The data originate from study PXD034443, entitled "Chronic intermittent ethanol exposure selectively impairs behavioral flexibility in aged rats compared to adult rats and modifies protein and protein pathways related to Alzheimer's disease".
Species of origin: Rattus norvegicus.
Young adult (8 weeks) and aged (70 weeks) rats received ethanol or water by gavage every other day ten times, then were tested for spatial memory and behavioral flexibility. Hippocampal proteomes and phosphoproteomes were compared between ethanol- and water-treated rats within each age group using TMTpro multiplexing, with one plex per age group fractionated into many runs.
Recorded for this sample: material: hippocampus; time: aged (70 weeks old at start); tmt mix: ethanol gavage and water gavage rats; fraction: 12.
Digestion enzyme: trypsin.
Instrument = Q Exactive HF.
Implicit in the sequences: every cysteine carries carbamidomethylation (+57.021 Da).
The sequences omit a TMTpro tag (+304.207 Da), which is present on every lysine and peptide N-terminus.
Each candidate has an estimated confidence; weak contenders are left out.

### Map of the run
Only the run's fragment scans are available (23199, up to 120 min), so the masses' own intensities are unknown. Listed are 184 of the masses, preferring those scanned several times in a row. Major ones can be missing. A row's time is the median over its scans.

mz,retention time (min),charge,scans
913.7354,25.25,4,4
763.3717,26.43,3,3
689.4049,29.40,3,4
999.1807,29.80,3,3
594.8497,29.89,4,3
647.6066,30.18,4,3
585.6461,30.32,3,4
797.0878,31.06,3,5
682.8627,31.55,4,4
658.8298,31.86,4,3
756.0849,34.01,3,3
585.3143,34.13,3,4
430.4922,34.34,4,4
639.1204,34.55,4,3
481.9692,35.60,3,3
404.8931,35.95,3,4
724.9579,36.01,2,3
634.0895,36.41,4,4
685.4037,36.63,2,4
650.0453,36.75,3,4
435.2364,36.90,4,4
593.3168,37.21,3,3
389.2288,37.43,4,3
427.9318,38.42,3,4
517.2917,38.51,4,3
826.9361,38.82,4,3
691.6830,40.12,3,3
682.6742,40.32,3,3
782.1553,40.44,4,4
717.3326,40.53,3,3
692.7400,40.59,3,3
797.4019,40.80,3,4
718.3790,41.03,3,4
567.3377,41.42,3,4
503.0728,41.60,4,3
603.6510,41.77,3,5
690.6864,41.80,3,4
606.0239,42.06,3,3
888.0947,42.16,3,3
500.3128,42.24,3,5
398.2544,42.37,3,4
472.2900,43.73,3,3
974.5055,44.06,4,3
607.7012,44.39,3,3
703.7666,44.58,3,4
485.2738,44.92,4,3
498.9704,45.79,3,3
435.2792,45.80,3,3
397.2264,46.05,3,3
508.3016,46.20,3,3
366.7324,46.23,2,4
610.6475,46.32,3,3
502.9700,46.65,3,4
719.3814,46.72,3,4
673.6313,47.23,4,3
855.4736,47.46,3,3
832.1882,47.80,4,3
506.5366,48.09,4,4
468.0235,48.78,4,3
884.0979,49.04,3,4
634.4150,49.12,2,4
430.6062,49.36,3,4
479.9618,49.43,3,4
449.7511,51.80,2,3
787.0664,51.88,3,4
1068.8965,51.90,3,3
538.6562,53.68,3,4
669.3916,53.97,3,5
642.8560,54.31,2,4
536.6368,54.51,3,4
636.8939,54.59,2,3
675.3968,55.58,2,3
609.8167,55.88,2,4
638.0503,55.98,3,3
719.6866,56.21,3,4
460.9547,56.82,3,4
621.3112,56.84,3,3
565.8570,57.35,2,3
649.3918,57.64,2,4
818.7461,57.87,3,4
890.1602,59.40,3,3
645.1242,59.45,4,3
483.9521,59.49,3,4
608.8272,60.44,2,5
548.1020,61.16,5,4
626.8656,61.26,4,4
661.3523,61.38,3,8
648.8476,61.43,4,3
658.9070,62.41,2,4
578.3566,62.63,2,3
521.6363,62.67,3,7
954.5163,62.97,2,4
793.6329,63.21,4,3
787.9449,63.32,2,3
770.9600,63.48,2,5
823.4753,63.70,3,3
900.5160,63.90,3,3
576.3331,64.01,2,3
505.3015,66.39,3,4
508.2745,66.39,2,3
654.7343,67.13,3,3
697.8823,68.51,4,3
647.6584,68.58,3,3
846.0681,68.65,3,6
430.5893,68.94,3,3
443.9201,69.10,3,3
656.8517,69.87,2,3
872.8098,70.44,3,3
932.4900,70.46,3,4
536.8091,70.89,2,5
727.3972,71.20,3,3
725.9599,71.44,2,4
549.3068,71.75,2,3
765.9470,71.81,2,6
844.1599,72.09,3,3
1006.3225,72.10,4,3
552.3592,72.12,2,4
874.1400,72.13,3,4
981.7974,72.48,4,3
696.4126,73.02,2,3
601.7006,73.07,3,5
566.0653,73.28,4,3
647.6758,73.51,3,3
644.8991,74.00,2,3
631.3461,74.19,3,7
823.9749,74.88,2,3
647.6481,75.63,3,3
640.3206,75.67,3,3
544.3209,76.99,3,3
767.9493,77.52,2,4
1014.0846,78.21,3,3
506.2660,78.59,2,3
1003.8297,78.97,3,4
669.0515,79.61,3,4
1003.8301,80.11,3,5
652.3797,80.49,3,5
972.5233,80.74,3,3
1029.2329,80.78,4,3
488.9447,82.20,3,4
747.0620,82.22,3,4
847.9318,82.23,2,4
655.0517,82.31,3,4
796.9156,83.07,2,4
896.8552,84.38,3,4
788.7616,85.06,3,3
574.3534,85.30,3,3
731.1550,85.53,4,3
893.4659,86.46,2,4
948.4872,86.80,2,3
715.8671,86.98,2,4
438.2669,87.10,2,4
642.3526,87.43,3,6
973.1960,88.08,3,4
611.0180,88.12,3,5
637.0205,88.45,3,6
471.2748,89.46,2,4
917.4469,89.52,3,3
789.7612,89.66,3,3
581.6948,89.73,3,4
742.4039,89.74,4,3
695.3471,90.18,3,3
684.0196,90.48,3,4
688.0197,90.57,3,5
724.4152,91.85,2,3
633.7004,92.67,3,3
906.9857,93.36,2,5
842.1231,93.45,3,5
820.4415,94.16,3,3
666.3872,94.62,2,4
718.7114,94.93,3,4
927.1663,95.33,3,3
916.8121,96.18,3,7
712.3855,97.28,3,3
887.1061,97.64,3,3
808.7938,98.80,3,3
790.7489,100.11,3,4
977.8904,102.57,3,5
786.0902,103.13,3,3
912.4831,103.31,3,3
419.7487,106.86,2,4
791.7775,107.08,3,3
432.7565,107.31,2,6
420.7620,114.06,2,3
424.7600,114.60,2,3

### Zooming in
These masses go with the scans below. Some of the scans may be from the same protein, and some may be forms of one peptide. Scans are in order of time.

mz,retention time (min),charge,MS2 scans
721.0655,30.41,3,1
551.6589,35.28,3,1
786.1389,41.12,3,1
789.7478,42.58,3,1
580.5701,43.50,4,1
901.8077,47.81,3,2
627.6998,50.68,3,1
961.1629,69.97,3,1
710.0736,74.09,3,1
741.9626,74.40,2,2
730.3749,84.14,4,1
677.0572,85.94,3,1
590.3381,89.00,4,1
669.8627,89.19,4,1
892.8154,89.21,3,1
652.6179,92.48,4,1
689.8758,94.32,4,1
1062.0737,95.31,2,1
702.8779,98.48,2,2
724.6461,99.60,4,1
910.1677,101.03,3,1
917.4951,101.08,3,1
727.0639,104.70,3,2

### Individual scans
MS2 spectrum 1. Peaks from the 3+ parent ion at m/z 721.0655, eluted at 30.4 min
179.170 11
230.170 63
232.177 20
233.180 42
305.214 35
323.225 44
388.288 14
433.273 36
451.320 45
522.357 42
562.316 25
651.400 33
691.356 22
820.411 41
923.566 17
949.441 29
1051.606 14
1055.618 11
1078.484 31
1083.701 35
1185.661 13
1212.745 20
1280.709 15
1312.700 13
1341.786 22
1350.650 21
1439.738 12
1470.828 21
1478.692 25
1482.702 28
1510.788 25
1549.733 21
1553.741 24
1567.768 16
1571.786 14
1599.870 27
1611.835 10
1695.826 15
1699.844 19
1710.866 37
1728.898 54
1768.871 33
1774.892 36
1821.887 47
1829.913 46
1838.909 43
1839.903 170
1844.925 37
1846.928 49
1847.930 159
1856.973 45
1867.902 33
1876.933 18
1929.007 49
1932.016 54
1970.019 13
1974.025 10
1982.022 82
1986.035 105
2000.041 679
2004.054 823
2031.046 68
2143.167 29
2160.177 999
Possible sequences:
1. QEEEEEKEAK: 90%
From: Trichoplein keratin filament-binding protein (Tchp, D3ZY42)
Marked peaks: intact tag 305.214, b1 433.273, y1 451.320, y2 522.357, b2 562.316, y3 651.400, b3 691.356, b5 949.441, b6 1078.484, y4 1083.701, y5 1212.745, y6 1341.786, y7 1470.828, b7 1510.788, y8 1599.870, b9 1710.866

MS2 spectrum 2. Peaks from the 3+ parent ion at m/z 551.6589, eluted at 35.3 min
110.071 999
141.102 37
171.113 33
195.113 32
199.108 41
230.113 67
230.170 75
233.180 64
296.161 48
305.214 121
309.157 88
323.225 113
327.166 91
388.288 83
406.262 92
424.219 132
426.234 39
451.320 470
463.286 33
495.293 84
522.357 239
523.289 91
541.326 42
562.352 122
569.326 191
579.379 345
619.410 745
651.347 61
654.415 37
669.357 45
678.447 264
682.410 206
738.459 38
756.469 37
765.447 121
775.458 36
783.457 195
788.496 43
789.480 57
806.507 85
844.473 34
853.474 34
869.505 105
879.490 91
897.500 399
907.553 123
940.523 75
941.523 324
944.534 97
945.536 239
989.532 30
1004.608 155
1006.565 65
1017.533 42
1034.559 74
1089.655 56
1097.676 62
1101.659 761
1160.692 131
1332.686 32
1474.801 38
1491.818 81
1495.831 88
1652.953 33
Possible sequences:
1. TYLTNHPAK: 99%
From: WD repeat and FYVE domain-containing protein 3 (Wdfy3, A0A8I6A7K7)
Marked peaks: imm. H 110.071, intact tag 305.214, b1 406.262, y1 451.320, y2 522.357, a2 541.326, b2 569.326, y3 619.410, a3 654.415, b3 682.410, y4-H2O 738.459, y4 756.469, b4-H2O 765.447, b4 783.457, a5 869.505, b5-H2O 879.490, b5 897.500, a6 1006.565, b6-NH3 1017.533, b6 1034.559, precursor 1652.953

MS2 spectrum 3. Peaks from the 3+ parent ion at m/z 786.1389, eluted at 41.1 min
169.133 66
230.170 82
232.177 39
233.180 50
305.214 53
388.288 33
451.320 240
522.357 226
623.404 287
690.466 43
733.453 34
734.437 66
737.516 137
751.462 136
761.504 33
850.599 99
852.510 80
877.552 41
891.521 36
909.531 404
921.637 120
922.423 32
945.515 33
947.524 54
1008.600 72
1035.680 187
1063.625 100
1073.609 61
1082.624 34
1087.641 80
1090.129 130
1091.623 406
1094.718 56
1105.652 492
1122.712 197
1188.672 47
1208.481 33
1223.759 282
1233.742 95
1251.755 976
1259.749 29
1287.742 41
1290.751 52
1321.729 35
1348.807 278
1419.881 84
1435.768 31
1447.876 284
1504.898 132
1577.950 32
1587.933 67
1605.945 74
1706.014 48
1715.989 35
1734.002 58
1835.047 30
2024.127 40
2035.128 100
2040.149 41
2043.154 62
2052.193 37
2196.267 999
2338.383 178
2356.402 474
Possible sequences:
1. KLANSEPVGTQTAK: 99%
From: Microtubule-actin cross-linking factor 1 (Macf1, D3ZHV2)
Marked peaks: intact tag 305.214, y1 451.320, y2 522.357, y3 623.404, y4-H2O 733.453, y4-NH3 734.437, b1 737.516, y4 751.462, b2 850.599, y5 852.510, y6-H2O 891.521, y6 909.531, b3 921.637, y7 1008.600, b4 1035.680, y8-H2O 1087.641, a5 1094.718, y8 1105.652, b5 1122.712, a6 1223.759, b6-H2O 1233.742, b6 1251.755, y10 1321.729, b7 1348.807, a8 1419.881, y11 1435.768, b8 1447.876, b9 1504.898, a10 1577.950, b10-H2O 1587.933, b10 1605.945, a11 1706.014, b11-H2O 1715.989, b11 1734.002, b12 1835.047, precursor 2356.402

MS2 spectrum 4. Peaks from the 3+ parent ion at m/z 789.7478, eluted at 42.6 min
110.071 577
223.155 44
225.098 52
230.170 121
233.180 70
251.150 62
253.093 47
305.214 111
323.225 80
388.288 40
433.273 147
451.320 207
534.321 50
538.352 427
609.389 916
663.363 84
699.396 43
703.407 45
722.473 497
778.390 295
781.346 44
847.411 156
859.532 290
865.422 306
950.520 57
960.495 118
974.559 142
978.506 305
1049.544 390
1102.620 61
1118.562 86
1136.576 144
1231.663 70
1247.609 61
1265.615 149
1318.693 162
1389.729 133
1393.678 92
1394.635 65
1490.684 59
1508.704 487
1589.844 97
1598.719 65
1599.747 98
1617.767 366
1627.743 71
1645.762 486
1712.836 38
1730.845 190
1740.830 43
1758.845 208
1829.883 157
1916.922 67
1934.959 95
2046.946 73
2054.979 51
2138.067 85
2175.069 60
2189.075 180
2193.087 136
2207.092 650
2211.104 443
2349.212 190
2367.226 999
Possible sequences:
1. QTEDSLASEQDHLASK: 99%
From: Kinectin 1 (Ktn1, A0A8I6AVJ5)
Marked peaks: imm. H 110.071, internal-HL-CO 223.155, internal-DH-CO 225.098, internal-HL 251.150, internal-DH 253.093, intact tag 305.214, b1 433.273, y1 451.320, b2 534.321, y2 538.352, y3 609.389, b3 663.363, y4 722.473, b4 778.390, b5-H2O 847.411, y5 859.532, b5 865.422, b6-H2O 960.495, y6 974.559, b6 978.506, b7 1049.544, y7 1102.620, b8-H2O 1118.562, b8 1136.576, y8 1231.663, b9-H2O 1247.609, b9 1265.615, y9 1318.693, y10 1389.729, b10 1393.678, b11-H2O 1490.684, b11 1508.704, y12 1589.844, a12 1617.767, b12-H2O 1627.743, b12 1645.762, a13 1730.845, b13-H2O 1740.830, b13 1758.845, b14 1829.883, b15 1916.922, y15 1934.959, precursor 2367.226

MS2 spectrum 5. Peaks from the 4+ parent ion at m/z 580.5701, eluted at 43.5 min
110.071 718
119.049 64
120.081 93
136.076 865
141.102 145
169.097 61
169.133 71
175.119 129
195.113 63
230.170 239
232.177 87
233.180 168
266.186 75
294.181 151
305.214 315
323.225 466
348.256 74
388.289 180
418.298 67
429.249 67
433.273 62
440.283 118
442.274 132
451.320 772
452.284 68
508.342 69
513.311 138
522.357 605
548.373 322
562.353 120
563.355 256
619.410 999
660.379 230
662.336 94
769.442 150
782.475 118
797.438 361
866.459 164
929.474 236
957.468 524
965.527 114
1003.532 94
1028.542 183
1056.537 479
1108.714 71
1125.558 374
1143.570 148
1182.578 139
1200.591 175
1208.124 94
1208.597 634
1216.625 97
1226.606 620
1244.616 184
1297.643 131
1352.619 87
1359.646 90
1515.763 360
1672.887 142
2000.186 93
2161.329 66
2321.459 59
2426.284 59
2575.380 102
Possible sequences:
1. HAFHCVSTPPVYPAK: 99%
From: WD repeat and FYVE domain-containing protein 3 (Wdfy3, A0A8I6A7K7)
Marked peaks: imm. H 110.071, imm. F 120.081, imm. Y 136.076, internal-PA-CO 141.102, internal-PA 169.097, internal-PP 195.113, internal-PPV 294.181, intact tag 305.214, b1 442.274, y1 451.320, b2 513.311, y2 522.357, y3 619.410, b3 660.379, b9-H2O^2 662.336, a4 769.442, y4 782.475, b4 797.438, a5 929.474, b5 957.468, a6 1028.542, b6 1056.537, b7-H2O 1125.558, b7 1143.570, a8 1216.625, b8-H2O 1226.606, b8 1244.616

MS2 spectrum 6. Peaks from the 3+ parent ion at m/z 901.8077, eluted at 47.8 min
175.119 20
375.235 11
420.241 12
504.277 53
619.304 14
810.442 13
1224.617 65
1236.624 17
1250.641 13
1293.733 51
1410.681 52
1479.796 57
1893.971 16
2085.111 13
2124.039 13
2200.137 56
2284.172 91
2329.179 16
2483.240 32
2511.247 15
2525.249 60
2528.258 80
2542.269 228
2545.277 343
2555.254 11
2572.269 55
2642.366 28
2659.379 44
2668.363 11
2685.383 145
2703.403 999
Possible sequences:
1. DAYRPTTDADKIEDEVTR: 90%
From: Microtubule-actin cross-linking factor 1 (Macf1, D3ZHV2)
Marked peaks: y1 175.119, y3 375.235, b1 420.241, y4 504.277, y5 619.304, b4 810.442, b8 1224.617, y8 1293.733, b10 1410.681, y10 1479.796, y14 1893.971, b13 2085.111, b14 2200.137, y17 2284.172, b15 2329.179, precursor 2703.403

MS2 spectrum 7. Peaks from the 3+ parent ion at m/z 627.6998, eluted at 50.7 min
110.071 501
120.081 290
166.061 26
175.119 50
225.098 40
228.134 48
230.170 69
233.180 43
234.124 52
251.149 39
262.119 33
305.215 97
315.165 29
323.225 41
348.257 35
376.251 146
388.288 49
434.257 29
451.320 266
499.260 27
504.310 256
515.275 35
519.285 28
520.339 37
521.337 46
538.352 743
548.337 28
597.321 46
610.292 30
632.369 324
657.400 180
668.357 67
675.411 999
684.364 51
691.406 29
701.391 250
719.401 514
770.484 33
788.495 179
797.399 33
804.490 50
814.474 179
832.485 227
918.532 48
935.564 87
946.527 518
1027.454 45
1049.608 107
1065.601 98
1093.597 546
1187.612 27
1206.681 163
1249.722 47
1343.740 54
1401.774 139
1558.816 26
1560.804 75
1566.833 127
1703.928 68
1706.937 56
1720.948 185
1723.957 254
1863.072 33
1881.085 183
Possible sequences:
1. AQQSLNFIHSK: 99%
From: Kinectin 1 (Ktn1, A0A8I6AVJ5)
Marked peaks: imm. H 110.071, imm. F 120.081, internal-HS 225.098, internal-LN 228.134, internal-NF-CO 234.124, internal-IH 251.149, internal-NF 262.119, intact tag 305.215, internal-SLN 315.165, a1 348.257, b1 376.251, y1 451.320, b2 504.310, y2-H2O 520.339, y2 538.352, b3 632.369, y3-H2O 657.400, y3 675.411, a4 691.406, b4-H2O 701.391, b4 719.401, y4-H2O 770.484, y4 788.495, a5 804.490, b5-H2O 814.474, b5 832.485, y5-NH3 918.532, y5 935.564, b6 946.527, y6 1049.608, a7 1065.601, b7 1093.597, b8 1206.681, y8 1249.722, b9 1343.740, precursor 1881.085

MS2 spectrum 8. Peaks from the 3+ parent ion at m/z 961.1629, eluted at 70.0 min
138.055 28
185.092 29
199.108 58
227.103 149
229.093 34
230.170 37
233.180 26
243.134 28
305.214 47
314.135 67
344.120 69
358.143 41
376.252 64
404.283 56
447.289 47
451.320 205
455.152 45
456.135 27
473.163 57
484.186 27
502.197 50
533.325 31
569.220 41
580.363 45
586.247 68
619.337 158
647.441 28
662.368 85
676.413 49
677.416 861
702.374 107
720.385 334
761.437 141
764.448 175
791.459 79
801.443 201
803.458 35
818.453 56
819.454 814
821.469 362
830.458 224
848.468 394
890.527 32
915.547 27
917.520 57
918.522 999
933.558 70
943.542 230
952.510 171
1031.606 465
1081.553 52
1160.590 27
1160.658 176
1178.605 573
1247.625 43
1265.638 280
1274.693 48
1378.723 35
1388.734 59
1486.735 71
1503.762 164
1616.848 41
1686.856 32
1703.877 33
Possible sequences:
1. AAGDTVVIENNDISPEMGSPEK: 99%
From: Kinectin 1 (Ktn1, A0A8I6AVJ5)
Marked peaks: internal-SP 185.092, internal-PE-CO 199.108, internal-PE 227.103, internal-NN 229.093, internal-IE 243.134, intact tag 305.214, internal-SPE 314.135, internal-NND 344.120, internal-PEM 358.143, b1 376.252, b2 447.289, y1 451.320, internal-ENND 473.163, internal-PEMGS 502.197, y2 580.363, b4 619.337, y3 677.416, b5-H2O 702.374, b5 720.385, y4 764.448, a6 791.459, b6-H2O 801.443, y5-H2O 803.458, b6 819.454, y5 821.469, a7 890.527, b7 918.522, y6 952.510, b8 1031.606, y7 1081.553, y8-H2O 1160.590, b9 1160.658, y8 1178.605, y9-H2O 1247.625, y9 1265.638, b10 1274.693, y10 1378.723, b11 1388.734, b12-NH3 1486.735, b12 1503.762, b13 1616.848, b14-NH3 1686.856, b14 1703.877

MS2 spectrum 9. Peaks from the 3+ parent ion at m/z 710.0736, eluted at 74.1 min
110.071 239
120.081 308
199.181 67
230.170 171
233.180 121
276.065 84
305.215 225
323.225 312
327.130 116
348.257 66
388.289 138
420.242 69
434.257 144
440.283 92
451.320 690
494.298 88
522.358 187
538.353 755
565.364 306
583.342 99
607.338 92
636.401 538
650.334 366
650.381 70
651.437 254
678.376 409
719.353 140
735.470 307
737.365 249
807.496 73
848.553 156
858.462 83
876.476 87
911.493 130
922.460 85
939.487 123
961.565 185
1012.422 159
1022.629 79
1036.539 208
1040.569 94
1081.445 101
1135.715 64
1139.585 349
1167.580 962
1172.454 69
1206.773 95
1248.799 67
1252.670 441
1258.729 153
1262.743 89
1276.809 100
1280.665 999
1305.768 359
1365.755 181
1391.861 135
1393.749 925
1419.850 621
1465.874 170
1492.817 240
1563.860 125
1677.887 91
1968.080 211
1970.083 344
Possible sequences:
1. DRESFPMILVANK: 99%
From: Ras-related protein M-Ras (Mras, P97538)
Marked peaks: imm. F 120.081, intact tag 305.215, b1 420.242, y1 451.320, y2 565.364, y3 636.401, y4 735.470, y5 848.553, a5 911.493, b5-NH3 922.460, b5 939.487, b6 1036.539, a7 1139.585, b7 1167.580, a8 1252.670, b8 1280.665, a9 1365.755, b9 1393.749, b10 1492.817, b11 1563.860, b12 1677.887

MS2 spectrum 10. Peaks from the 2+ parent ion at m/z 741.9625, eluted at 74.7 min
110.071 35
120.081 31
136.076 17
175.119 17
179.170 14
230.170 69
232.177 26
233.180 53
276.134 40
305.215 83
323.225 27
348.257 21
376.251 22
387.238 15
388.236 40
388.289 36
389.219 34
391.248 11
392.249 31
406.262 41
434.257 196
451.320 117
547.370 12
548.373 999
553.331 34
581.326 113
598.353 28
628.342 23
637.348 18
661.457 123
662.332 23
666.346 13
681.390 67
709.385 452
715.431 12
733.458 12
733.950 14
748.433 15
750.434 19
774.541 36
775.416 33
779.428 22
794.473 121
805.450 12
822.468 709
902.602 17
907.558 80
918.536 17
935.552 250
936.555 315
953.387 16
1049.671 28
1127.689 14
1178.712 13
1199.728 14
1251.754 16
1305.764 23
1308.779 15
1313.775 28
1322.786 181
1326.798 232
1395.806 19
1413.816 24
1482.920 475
Possible sequences:
1. EFQLIPK: 99%
From: WD repeat and FYVE domain-containing protein 3 (Wdfy3, A0A8I6A7K7)
Marked peaks: imm. F 120.081, internal-FQ 276.134, intact tag 305.215, internal-FQL 389.219, a1 406.262, b1 434.257, y1 451.320, y2 548.373, a2 553.331, b2 581.326, y3 661.457, a3 681.390, b3 709.385, y4 774.541, a4 794.473, b4 822.468, y5 902.602, a5 907.558, b5 935.552, y6 1049.671, precursor 1482.920

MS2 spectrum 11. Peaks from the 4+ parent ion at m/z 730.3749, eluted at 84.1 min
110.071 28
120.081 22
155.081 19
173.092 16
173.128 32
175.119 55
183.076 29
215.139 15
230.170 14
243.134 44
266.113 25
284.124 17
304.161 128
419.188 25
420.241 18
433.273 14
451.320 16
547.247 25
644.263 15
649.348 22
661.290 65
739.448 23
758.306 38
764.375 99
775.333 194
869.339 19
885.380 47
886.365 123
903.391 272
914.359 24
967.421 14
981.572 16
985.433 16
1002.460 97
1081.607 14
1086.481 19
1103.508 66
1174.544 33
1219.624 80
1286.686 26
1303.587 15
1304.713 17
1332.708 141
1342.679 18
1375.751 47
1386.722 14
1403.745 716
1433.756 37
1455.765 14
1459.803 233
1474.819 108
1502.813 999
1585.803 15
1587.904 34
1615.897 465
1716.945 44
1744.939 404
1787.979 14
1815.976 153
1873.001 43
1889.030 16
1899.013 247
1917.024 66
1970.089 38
Possible sequences:
1. QTDDLRGEIAVLEATVQNNQDER: 99%
From: Early endosome antigen 1 (Eea1, A0A8I6AIN6)
Marked peaks: internal-AT-H2O 155.081, internal-AT 173.092, y1 175.119, internal-EI-CO 215.139, internal-EI 243.134, y2 304.161, y3 419.188, b1 433.273, y4 547.247, y5-NH3 644.263, b3 649.348, y5 661.290, y6-NH3 758.306, b4 764.375, y6 775.333, y7-H2O 885.380, y7-NH3 886.365, y7 903.391, y8-NH3 985.433, y8 1002.460, y9-NH3 1086.481, y9 1103.508, y10 1174.544, b8 1219.624, y11 1303.587, a9 1304.713, b9 1332.708, a10 1375.751, b10-NH3 1386.722, b10 1403.745, a11 1474.819, b11 1502.813, a12 1587.904, b12 1615.897, a13 1716.945, b13 1744.939, a14 1787.979, b14 1815.976, a15 1889.030, b15-H2O 1899.013, b15 1917.024

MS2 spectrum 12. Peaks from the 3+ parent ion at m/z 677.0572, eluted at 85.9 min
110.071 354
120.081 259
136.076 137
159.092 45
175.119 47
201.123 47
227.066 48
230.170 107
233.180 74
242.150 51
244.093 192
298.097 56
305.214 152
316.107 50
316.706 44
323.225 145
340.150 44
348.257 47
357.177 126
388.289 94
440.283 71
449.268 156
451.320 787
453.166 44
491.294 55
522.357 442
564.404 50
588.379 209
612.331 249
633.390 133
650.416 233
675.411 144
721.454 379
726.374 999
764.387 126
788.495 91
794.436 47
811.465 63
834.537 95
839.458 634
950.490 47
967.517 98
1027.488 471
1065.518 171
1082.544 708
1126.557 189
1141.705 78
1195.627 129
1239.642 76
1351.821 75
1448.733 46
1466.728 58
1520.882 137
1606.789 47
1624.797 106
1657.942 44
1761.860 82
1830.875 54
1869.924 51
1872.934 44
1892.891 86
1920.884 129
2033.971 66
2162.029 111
Possible sequences:
1. GSYNLQDLLAQAK: 99%
From: Angiotensinogen (Agt, P01015)
Marked peaks: imm. Y 136.076, internal-LQ 242.150, internal-QD 244.093, intact tag 305.214, internal-LQD 357.177, b2 449.268, y1 451.320, y2 522.357, b3 612.331, y3-NH3 633.390, y3 650.416, y4 721.454, b4 726.374, a5 811.465, y5 834.537, b5 839.458, b6-NH3 950.490, b6 967.517, b7-NH3 1065.518, b7 1082.544, b8 1195.627

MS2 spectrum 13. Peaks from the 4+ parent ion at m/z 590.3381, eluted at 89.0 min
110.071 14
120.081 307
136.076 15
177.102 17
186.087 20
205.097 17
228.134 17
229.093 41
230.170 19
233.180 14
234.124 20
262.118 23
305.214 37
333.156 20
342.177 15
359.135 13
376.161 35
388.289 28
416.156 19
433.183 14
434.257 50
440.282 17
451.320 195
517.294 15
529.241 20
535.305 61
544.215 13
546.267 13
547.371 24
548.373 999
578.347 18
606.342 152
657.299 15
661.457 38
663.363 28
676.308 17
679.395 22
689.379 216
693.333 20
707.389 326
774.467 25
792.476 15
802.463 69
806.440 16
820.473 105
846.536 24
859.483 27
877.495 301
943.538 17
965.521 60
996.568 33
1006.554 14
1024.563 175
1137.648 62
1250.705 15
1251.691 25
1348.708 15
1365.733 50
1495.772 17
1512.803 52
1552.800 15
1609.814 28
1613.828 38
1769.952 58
Possible sequences:
1. ETATIGFINNFGQIPK: 99%
From: WD repeat and FYVE domain-containing protein 3 (Wdfy3, A0A8I6A7K7)
Marked peaks: imm. F 120.081, internal-GF-CO 177.102, internal-GQ 186.087, internal-GF 205.097, internal-IN 228.134, internal-NN 229.093, internal-NF-CO 234.124, internal-NF 262.118, intact tag 305.214, internal-FGQ 333.156, internal-INN 342.177, internal-NNF 376.161, internal-NNFG 433.183, b1 434.257, y1 451.320, b2-H2O 517.294, b2 535.305, y2 548.373, a3 578.347, b3 606.342, y3 661.457, a4 679.395, b4-H2O 689.379, b4 707.389, a5 792.476, b5-H2O 802.463, b5 820.473, y5 846.536, b6-H2O 859.483, b6 877.495, a7 996.568, b7-H2O 1006.554, b7 1024.563, b8 1137.648, b9 1251.691, b10-NH3 1348.708, b10 1365.733, b11-NH3 1495.772, b11 1512.803, b12-NH3 1552.800

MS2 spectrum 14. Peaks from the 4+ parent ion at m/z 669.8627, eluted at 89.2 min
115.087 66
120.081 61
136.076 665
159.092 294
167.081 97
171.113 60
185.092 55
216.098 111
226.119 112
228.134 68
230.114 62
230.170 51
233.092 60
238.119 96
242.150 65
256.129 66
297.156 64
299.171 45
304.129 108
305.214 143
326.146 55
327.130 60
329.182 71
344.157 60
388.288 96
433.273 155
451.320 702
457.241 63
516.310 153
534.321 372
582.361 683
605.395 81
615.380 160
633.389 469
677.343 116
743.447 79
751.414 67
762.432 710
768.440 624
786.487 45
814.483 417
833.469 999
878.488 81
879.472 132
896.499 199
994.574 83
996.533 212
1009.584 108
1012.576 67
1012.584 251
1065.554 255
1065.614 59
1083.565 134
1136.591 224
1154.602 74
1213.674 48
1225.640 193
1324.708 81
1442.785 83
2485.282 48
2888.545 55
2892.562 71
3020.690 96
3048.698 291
Possible sequences:
1. QTVEAYSAAVQSQLQWMK: 99%
From: Microtubule-actin cross-linking factor 1 (Macf1, D3ZHV2)
Marked peaks: imm. Y 136.076, imm. W 159.092, internal-AV 171.113, internal-QS 216.098, internal-VQ 228.134, internal-SAA 230.114, internal-QL 242.150, internal-AVQ 299.171, intact tag 305.214, internal-QSQ-H2O 326.146, internal-SQL 329.182, internal-QSQ 344.157, b1 433.273, y1 451.320, internal-QSQL 457.241, b2-H2O 516.310, b2 534.321, y2 582.361, a3 605.395, b3-H2O 615.380, b3 633.389, y3-NH3 751.414, b4 762.432, y3 768.440, b5 833.469, y4-H2O 878.488, y4-NH3 879.472, y4 896.499, b6 996.533, y5 1009.584, b7-H2O 1065.554, b7 1083.565, b8-H2O 1136.591, b8 1154.602, b9 1225.640, b10 1324.708

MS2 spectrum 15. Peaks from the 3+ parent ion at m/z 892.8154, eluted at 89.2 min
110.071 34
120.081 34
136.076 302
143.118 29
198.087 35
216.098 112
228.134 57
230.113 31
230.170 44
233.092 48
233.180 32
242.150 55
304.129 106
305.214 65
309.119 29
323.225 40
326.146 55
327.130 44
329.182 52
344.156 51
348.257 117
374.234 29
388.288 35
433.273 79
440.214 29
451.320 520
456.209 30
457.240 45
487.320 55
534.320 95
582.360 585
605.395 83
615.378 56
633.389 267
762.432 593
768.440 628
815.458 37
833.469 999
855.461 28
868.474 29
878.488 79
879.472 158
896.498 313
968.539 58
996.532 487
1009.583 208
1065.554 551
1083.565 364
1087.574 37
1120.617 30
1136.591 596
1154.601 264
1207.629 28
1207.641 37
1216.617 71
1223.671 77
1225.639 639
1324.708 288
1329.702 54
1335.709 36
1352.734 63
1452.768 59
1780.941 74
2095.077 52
Same neutral mass as scan 14, at another charge and at about the same time. Shared peaks include that scan's b8, b9, b10, y1, y2, y3, y4 and y5.
Possible sequences:
1. QTVEAYSAAVQSQLQWMK: 99%
From: Microtubule-actin cross-linking factor 1 (Macf1, D3ZHV2)
Marked peaks: imm. Y 136.076, internal-QS-H2O 198.087, internal-QS 216.098, internal-VQ 228.134, internal-SAA 230.113, internal-QL 242.150, intact tag 305.214, internal-QSQ-H2O 326.146, internal-SQL 329.182, internal-QSQ 344.156, b1 433.273, y1 451.320, internal-QSQL 457.240, b2 534.320, y2 582.360, a3 605.395, b3-H2O 615.378, b3 633.389, b4 762.432, y3 768.440, b5-H2O 815.458, b5 833.469, y4-H2O 878.488, y4-NH3 879.472, y4 896.498, a6 968.539, b6 996.532, y5 1009.583, b7-H2O 1065.554, b7 1083.565, y6-NH3 1120.617, b8-H2O 1136.591, b8 1154.601, b9-H2O 1207.629, y7-NH3 1207.641, b9 1225.639, b10 1324.708, y8-NH3 1335.709, y8 1352.734, b11 1452.768, b14 1780.941, b16 2095.077

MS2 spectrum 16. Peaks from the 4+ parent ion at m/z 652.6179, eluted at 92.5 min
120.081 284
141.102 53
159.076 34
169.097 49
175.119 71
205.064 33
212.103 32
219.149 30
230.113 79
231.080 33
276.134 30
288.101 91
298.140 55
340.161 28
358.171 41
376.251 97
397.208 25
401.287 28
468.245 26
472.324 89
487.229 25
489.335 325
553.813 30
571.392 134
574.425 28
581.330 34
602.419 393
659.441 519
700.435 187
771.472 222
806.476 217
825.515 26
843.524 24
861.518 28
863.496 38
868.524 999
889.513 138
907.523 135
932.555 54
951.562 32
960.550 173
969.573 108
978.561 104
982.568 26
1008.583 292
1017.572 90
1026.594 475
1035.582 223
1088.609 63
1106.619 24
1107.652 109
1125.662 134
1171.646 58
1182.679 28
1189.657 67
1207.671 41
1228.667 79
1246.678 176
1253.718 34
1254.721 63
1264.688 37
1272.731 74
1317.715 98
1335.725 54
Possible sequences:
1. ALIGM(ox)TAGATGAFVGTPAEVALIR: 99%
From: Mitochondrial 2-oxoglutarate/malate carrier protein (Slc25a11, A6HG73)
Marked peaks: imm. F 120.081, internal-PA-CO 141.102, internal-TG 159.076, internal-PA 169.097, y1 175.119, internal-GM(ox) 205.064, internal-TAG-H2O 212.103, internal-TAG 230.113, internal-GAF 276.134, internal-PAE 298.140, b1 376.251, internal-PAEV 397.208, y3 401.287, internal-PAEVA 468.245, y4 472.324, b2 489.335, y5 571.392, a3 574.425, internal-PAEVAL 581.330, b3 602.419, b4 659.441, y6 700.435, y7 771.472, b5 806.476, b6-CH4SO 843.524, y8 868.524, b6-H2O 889.513, b6 907.523, y9-H2O 951.562, b7-H2O 960.550, y9 969.573, b7 978.561, y10-H2O 1008.583, b8-H2O 1017.572, y10 1026.594, b8 1035.582, b9-H2O 1088.609, b9 1106.619, y11-H2O 1107.652, y11 1125.662, b10-H2O 1189.657, b10 1207.671, b11-H2O 1246.678, y12-H2O 1254.721, b11 1264.688, y12 1272.731, b12-H2O 1317.715, b12 1335.725

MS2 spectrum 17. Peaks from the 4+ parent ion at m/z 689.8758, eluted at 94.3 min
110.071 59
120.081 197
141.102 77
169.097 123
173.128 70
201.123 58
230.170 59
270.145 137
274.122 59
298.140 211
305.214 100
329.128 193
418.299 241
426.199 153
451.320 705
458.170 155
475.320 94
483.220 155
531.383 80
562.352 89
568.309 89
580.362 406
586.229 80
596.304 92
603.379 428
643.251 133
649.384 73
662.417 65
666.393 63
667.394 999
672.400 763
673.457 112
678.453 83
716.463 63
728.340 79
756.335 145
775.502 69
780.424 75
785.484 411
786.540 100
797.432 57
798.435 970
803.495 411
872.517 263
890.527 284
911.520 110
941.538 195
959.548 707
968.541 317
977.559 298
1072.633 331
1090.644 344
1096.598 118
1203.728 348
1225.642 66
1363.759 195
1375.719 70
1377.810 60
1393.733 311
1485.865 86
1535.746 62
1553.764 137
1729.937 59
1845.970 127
Possible sequences:
1. IGQSLSSLICPAEQGIMSEK: 99%
From: Microtubule-actin cross-linking factor 1 (Macf1, D3ZHV2)
Marked peaks: internal-PA-CO 141.102, internal-PA 169.097, internal-SL-CO 173.128, internal-SL 201.123, internal-IC 274.122, internal-PAE 298.140, intact tag 305.214, internal-CPA 329.128, b1 418.299, internal-PAEQ 426.199, y1 451.320, internal-CPAE 458.170, b2 475.320, internal-PAEQG 483.220, y2-H2O 562.352, y2 580.362, internal-PAEQGI 596.304, b3 603.379, y3-H2O 649.384, y3 667.394, b4-H2O 672.400, a5 775.502, y4-H2O 780.424, b5-H2O 785.484, y4 798.435, b5 803.495, b6-H2O 872.517, b6 890.527, y5 911.520, b7-H2O 959.548, y6 968.541, b7 977.559, b8-H2O 1072.633, b8 1090.644, y7 1096.598, b9 1203.728, y8 1225.642, b10 1363.759, y10-H2O 1375.719, y10 1393.733, y11-H2O 1535.746, y11 1553.764, b15 1845.970

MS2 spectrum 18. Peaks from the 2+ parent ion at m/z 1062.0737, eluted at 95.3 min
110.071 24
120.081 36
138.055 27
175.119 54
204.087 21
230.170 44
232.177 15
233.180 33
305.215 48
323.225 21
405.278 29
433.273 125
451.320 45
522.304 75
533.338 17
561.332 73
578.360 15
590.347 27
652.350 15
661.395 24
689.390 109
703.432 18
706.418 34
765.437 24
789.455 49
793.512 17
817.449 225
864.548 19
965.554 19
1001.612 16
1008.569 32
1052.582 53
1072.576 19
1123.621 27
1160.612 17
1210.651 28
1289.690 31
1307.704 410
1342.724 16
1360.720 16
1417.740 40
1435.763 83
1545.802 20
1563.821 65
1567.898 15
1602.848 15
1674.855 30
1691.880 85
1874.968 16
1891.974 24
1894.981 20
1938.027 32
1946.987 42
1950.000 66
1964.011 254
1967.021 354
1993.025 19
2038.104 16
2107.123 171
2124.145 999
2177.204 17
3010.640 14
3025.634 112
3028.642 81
Possible sequences:
1. QQQQPSASSILESLFR: 90%
From: ubiquitinyl hydrolase 1 (Usp24, A0A8I6A2B7)
Marked peaks: imm. F 120.081, y1 175.119, intact tag 305.215, a1 405.278, b1 433.273, y4 522.304, a2 533.338, b2 561.332, a3 661.395, b3 689.390, a4 789.455, b4 817.449, b7 1072.576, y13-NH3 1417.740, y14-NH3 1545.802

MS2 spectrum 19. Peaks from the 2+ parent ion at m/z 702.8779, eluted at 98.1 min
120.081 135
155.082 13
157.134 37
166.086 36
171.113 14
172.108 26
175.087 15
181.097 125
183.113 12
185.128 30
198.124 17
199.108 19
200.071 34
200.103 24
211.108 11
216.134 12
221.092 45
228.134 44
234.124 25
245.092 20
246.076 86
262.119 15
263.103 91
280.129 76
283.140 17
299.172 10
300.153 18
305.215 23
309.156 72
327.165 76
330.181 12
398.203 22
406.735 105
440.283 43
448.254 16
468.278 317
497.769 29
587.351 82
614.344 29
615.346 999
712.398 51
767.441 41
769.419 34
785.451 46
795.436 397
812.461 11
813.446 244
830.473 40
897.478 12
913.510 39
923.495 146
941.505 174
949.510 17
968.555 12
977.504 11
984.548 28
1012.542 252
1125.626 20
Possible sequences:
1. YFPTQALNF: 99%
From: ADP/ATP translocase 1 (Slc25a4, Q05962) (or a close relative)
Marked peaks: imm. F 120.081, internal-AL-CO 157.134, y1 166.086, internal-PT-CO 171.113, internal-QA-CO 172.108, internal-PT-H2O 181.097, internal-AL 185.128, internal-PT 199.108, internal-QA 200.103, internal-LN 228.134, y2-H2O 262.119, y2-NH3 263.103, y2 280.129, internal-ALN 299.172, intact tag 305.215, internal-PTQ-H2O 309.156, internal-PTQ 327.165, internal-PTQA 398.203, a1 440.283, b1 468.278, a2 587.351, b2 615.346, b3 712.398, a4 785.451, b4-H2O 795.436, b4 813.446, a5 913.510, b5-H2O 923.495, b5 941.505, a6 984.548, b6 1012.542, b7 1125.626

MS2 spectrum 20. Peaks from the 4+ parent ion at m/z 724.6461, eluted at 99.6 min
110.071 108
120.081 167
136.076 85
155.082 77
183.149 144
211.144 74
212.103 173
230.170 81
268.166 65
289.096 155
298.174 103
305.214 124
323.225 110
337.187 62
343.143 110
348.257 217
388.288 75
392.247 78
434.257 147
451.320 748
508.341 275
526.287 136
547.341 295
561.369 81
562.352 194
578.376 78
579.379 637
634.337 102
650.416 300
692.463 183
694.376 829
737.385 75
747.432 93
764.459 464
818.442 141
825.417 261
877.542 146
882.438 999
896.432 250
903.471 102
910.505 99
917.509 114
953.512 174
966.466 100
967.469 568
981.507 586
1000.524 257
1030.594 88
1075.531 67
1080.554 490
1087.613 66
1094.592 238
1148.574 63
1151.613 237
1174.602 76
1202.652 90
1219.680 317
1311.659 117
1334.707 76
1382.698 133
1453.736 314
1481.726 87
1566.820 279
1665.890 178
Possible sequences:
1. ELM(ox)MGVLGPLSIDPNMLNAQK: 98%
From: Microtubule-actin cross-linking factor 1 (Macf1, D3ZHV2)
Marked peaks: internal-GP 155.082, internal-PL-CO 183.149, internal-PL 211.144, internal-PN 212.103, internal-LGP 268.166, internal-PLS 298.174, intact tag 305.214, internal-PNM 343.143, b1 434.257, y1 451.320, internal-PLSID 526.287, b2 547.341, y2-H2O 561.369, y2-NH3 562.352, y2 579.379, y3 650.416, b3 694.376, y4-NH3 747.432, y4 764.459, b5-CH4SO 818.442, b4 825.417, y5 877.542, b5 882.438, b6-CH4SO 917.509, a6 953.512, b6 981.507, b7-CH4SO 1030.594, b8-CH4SO 1087.613, b7 1094.592, b8 1151.613, y8-NH3 1202.652, y8 1219.680, y9 1334.707
Probable co-eluting peptide: EEAFDAICQLIAGK, 3+, precursor 725.07. Ions: y2 508.341, b3 634.337, y4 692.463, b5 896.432, b6 967.469, b7 1080.554, b10 1481.726

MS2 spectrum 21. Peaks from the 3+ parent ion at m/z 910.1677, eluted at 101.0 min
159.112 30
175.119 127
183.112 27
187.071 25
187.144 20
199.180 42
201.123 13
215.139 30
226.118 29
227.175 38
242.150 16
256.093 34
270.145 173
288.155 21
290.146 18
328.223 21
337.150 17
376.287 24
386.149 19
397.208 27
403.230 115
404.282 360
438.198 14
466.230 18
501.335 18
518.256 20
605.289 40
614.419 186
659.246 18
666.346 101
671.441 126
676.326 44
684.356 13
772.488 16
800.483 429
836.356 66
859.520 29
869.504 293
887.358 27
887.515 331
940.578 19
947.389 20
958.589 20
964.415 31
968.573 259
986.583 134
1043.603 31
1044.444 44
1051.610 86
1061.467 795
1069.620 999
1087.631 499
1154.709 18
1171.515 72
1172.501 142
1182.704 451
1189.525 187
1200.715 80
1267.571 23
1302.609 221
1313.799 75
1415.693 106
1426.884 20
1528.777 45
Possible sequences:
1. VPLGESVTLLLIQPQCASDLDR: 99%
From: Angiotensinogen (Agt, P01015)
Marked peaks: y1 175.119, internal-VT-H2O 183.112, internal-GE 187.071, internal-TL-CO 187.144, internal-LL-CO 199.180, internal-VT 201.123, internal-TL 215.139, internal-QP 226.118, internal-LL 227.175, internal-IQ 242.150, internal-SVT-H2O 270.145, internal-SVT 288.155, y2 290.146, internal-TLL 328.223, a1 376.287, internal-PQC 386.149, internal-PLGE 397.208, y3 403.230, b1 404.282, b2 501.335, y4 518.256, y5 605.289, b3 614.419, internal-PQCASD 659.246, b4 671.441, y6 676.326, a5 772.488, b5 800.483, y7 836.356, a6 859.520, b6-H2O 869.504, b6 887.515, y8-NH3 947.389, a7 958.589, y8 964.415, b7-H2O 968.573, b7 986.583, y9-NH3 1044.444, y9 1061.467, b8-H2O 1069.620, b8 1087.631, y10-H2O 1171.515, y10-NH3 1172.501, b9-H2O 1182.704, y10 1189.525, b9 1200.715, y11 1302.609, b10 1313.799, y12 1415.693, b11 1426.884, y13 1528.777

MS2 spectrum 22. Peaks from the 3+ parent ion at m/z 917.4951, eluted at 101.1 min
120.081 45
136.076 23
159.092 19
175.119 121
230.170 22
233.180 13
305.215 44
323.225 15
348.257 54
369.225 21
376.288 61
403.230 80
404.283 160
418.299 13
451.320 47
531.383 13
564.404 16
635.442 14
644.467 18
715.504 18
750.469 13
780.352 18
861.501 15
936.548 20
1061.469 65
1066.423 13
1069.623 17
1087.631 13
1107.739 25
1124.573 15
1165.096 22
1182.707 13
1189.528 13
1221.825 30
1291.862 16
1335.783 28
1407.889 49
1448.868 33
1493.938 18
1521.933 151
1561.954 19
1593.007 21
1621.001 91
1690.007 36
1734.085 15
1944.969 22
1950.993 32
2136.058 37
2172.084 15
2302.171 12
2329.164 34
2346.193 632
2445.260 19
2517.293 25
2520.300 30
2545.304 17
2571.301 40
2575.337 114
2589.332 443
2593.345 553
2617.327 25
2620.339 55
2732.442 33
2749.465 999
Possible sequences: unknown

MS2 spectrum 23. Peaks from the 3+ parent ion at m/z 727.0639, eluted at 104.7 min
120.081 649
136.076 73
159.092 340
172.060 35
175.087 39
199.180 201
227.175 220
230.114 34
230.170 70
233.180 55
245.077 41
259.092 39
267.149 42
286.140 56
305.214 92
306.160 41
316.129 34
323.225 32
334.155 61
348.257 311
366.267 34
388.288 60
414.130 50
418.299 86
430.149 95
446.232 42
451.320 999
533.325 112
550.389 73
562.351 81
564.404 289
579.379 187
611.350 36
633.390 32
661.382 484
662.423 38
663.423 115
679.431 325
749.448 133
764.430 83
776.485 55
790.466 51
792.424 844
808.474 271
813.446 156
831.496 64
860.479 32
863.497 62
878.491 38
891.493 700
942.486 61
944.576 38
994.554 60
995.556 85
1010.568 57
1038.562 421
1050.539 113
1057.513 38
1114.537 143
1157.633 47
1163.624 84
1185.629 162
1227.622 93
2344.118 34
Possible sequences:
1. LDQMVFFWEDIK: 99%
From: Microtubule-actin cross-linking factor 1 (Macf1, D3ZHV2)
Marked peaks: imm. F 120.081, imm. W 159.092, internal-ED 245.077, intact tag 305.214, internal-FW-CO 306.160, internal-WE 316.129, internal-FW 334.155, b1 418.299, y1 451.320, b2 533.325, y2 564.404, a3 633.390, b3 661.382, y3 679.431, a4 764.430, y4-H2O 790.466, b4 792.424, y4 808.474, a5 863.497, b5 891.493, y5 994.554, a6 1010.568, b6 1038.562, a7 1157.633, b7 1185.629

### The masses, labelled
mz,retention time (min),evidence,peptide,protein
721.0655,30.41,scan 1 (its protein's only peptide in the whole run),QEEEEEKEAK,Tchp (rests on one peptide)
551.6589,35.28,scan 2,TYLTNHPAK,Wdfy3
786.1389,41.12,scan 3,KLANSEPVGTQTAK,Macf1
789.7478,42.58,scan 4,QTEDSLASEQDHLASK,Ktn1
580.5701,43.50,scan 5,HAFHCVSTPPVYPAK,Wdfy3
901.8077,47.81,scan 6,DAYRPTTDADKIEDEVTR,Macf1
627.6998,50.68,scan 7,AQQSLNFIHSK,Ktn1
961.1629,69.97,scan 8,AAGDTVVIENNDISPEMGSPEK,Ktn1
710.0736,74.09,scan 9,DRESFPMILVANK,Mras
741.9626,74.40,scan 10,EFQLIPK,Wdfy3
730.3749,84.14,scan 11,QTDDLRGEIAVLEATVQNNQDER,Eea1
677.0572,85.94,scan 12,GSYNLQDLLAQAK,Agt
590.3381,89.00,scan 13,ETATIGFINNFGQIPK,Wdfy3
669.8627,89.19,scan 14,QTVEAYSAAVQSQLQWMK,Macf1
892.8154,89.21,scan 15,QTVEAYSAAVQSQLQWMK,Macf1
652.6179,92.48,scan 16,ALIGM(ox)TAGATGAFVGTPAEVALIR,Slc25a11
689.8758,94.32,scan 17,IGQSLSSLICPAEQGIMSEK,Macf1
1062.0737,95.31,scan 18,QQQQPSASSILESLFR,Usp24
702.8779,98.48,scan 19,YFPTQALNF,Slc25a4 (or a close relative)
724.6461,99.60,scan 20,ELM(ox)MGVLGPLSIDPNMLNAQK,Macf1
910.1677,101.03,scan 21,VPLGESVTLLLIQPQCASDLDR,Agt
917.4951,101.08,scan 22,unlabelled,-
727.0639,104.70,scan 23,LDQMVFFWEDIK,Macf1

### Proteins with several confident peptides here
- Scans 2, 5, 10 and 13: 4 peptides of WD repeat and FYVE domain-containing protein 3 (Wdfy3, A0A8I6A7K7). These scans cover residues 811-825, 1542-1548, 1951-1959 and 2952-2967 of its 3525 residues.
- Scans 3, 6, 14, 15, 17, 20 and 23: 6 peptides of Microtubule-actin cross-linking factor 1 (Macf1, D3ZHV2). These scans cover residues 755-772, 2530-2550, 3408-3421, 3449-3468, 4020-4031 and 5153-5170 of its 5430 residues.
- Scans 4, 7 and 8: 3 peptides of Kinectin 1 (Ktn1, A0A8I6AVJ5). These scans cover residues 620-635, 1237-1247 and 1252-1273 of its 1302 residues.
- Scans 12 and 21: 2 peptides of Angiotensinogen (Agt, P01015). These scans cover residues 325-346 and 379-391 of its 477 residues.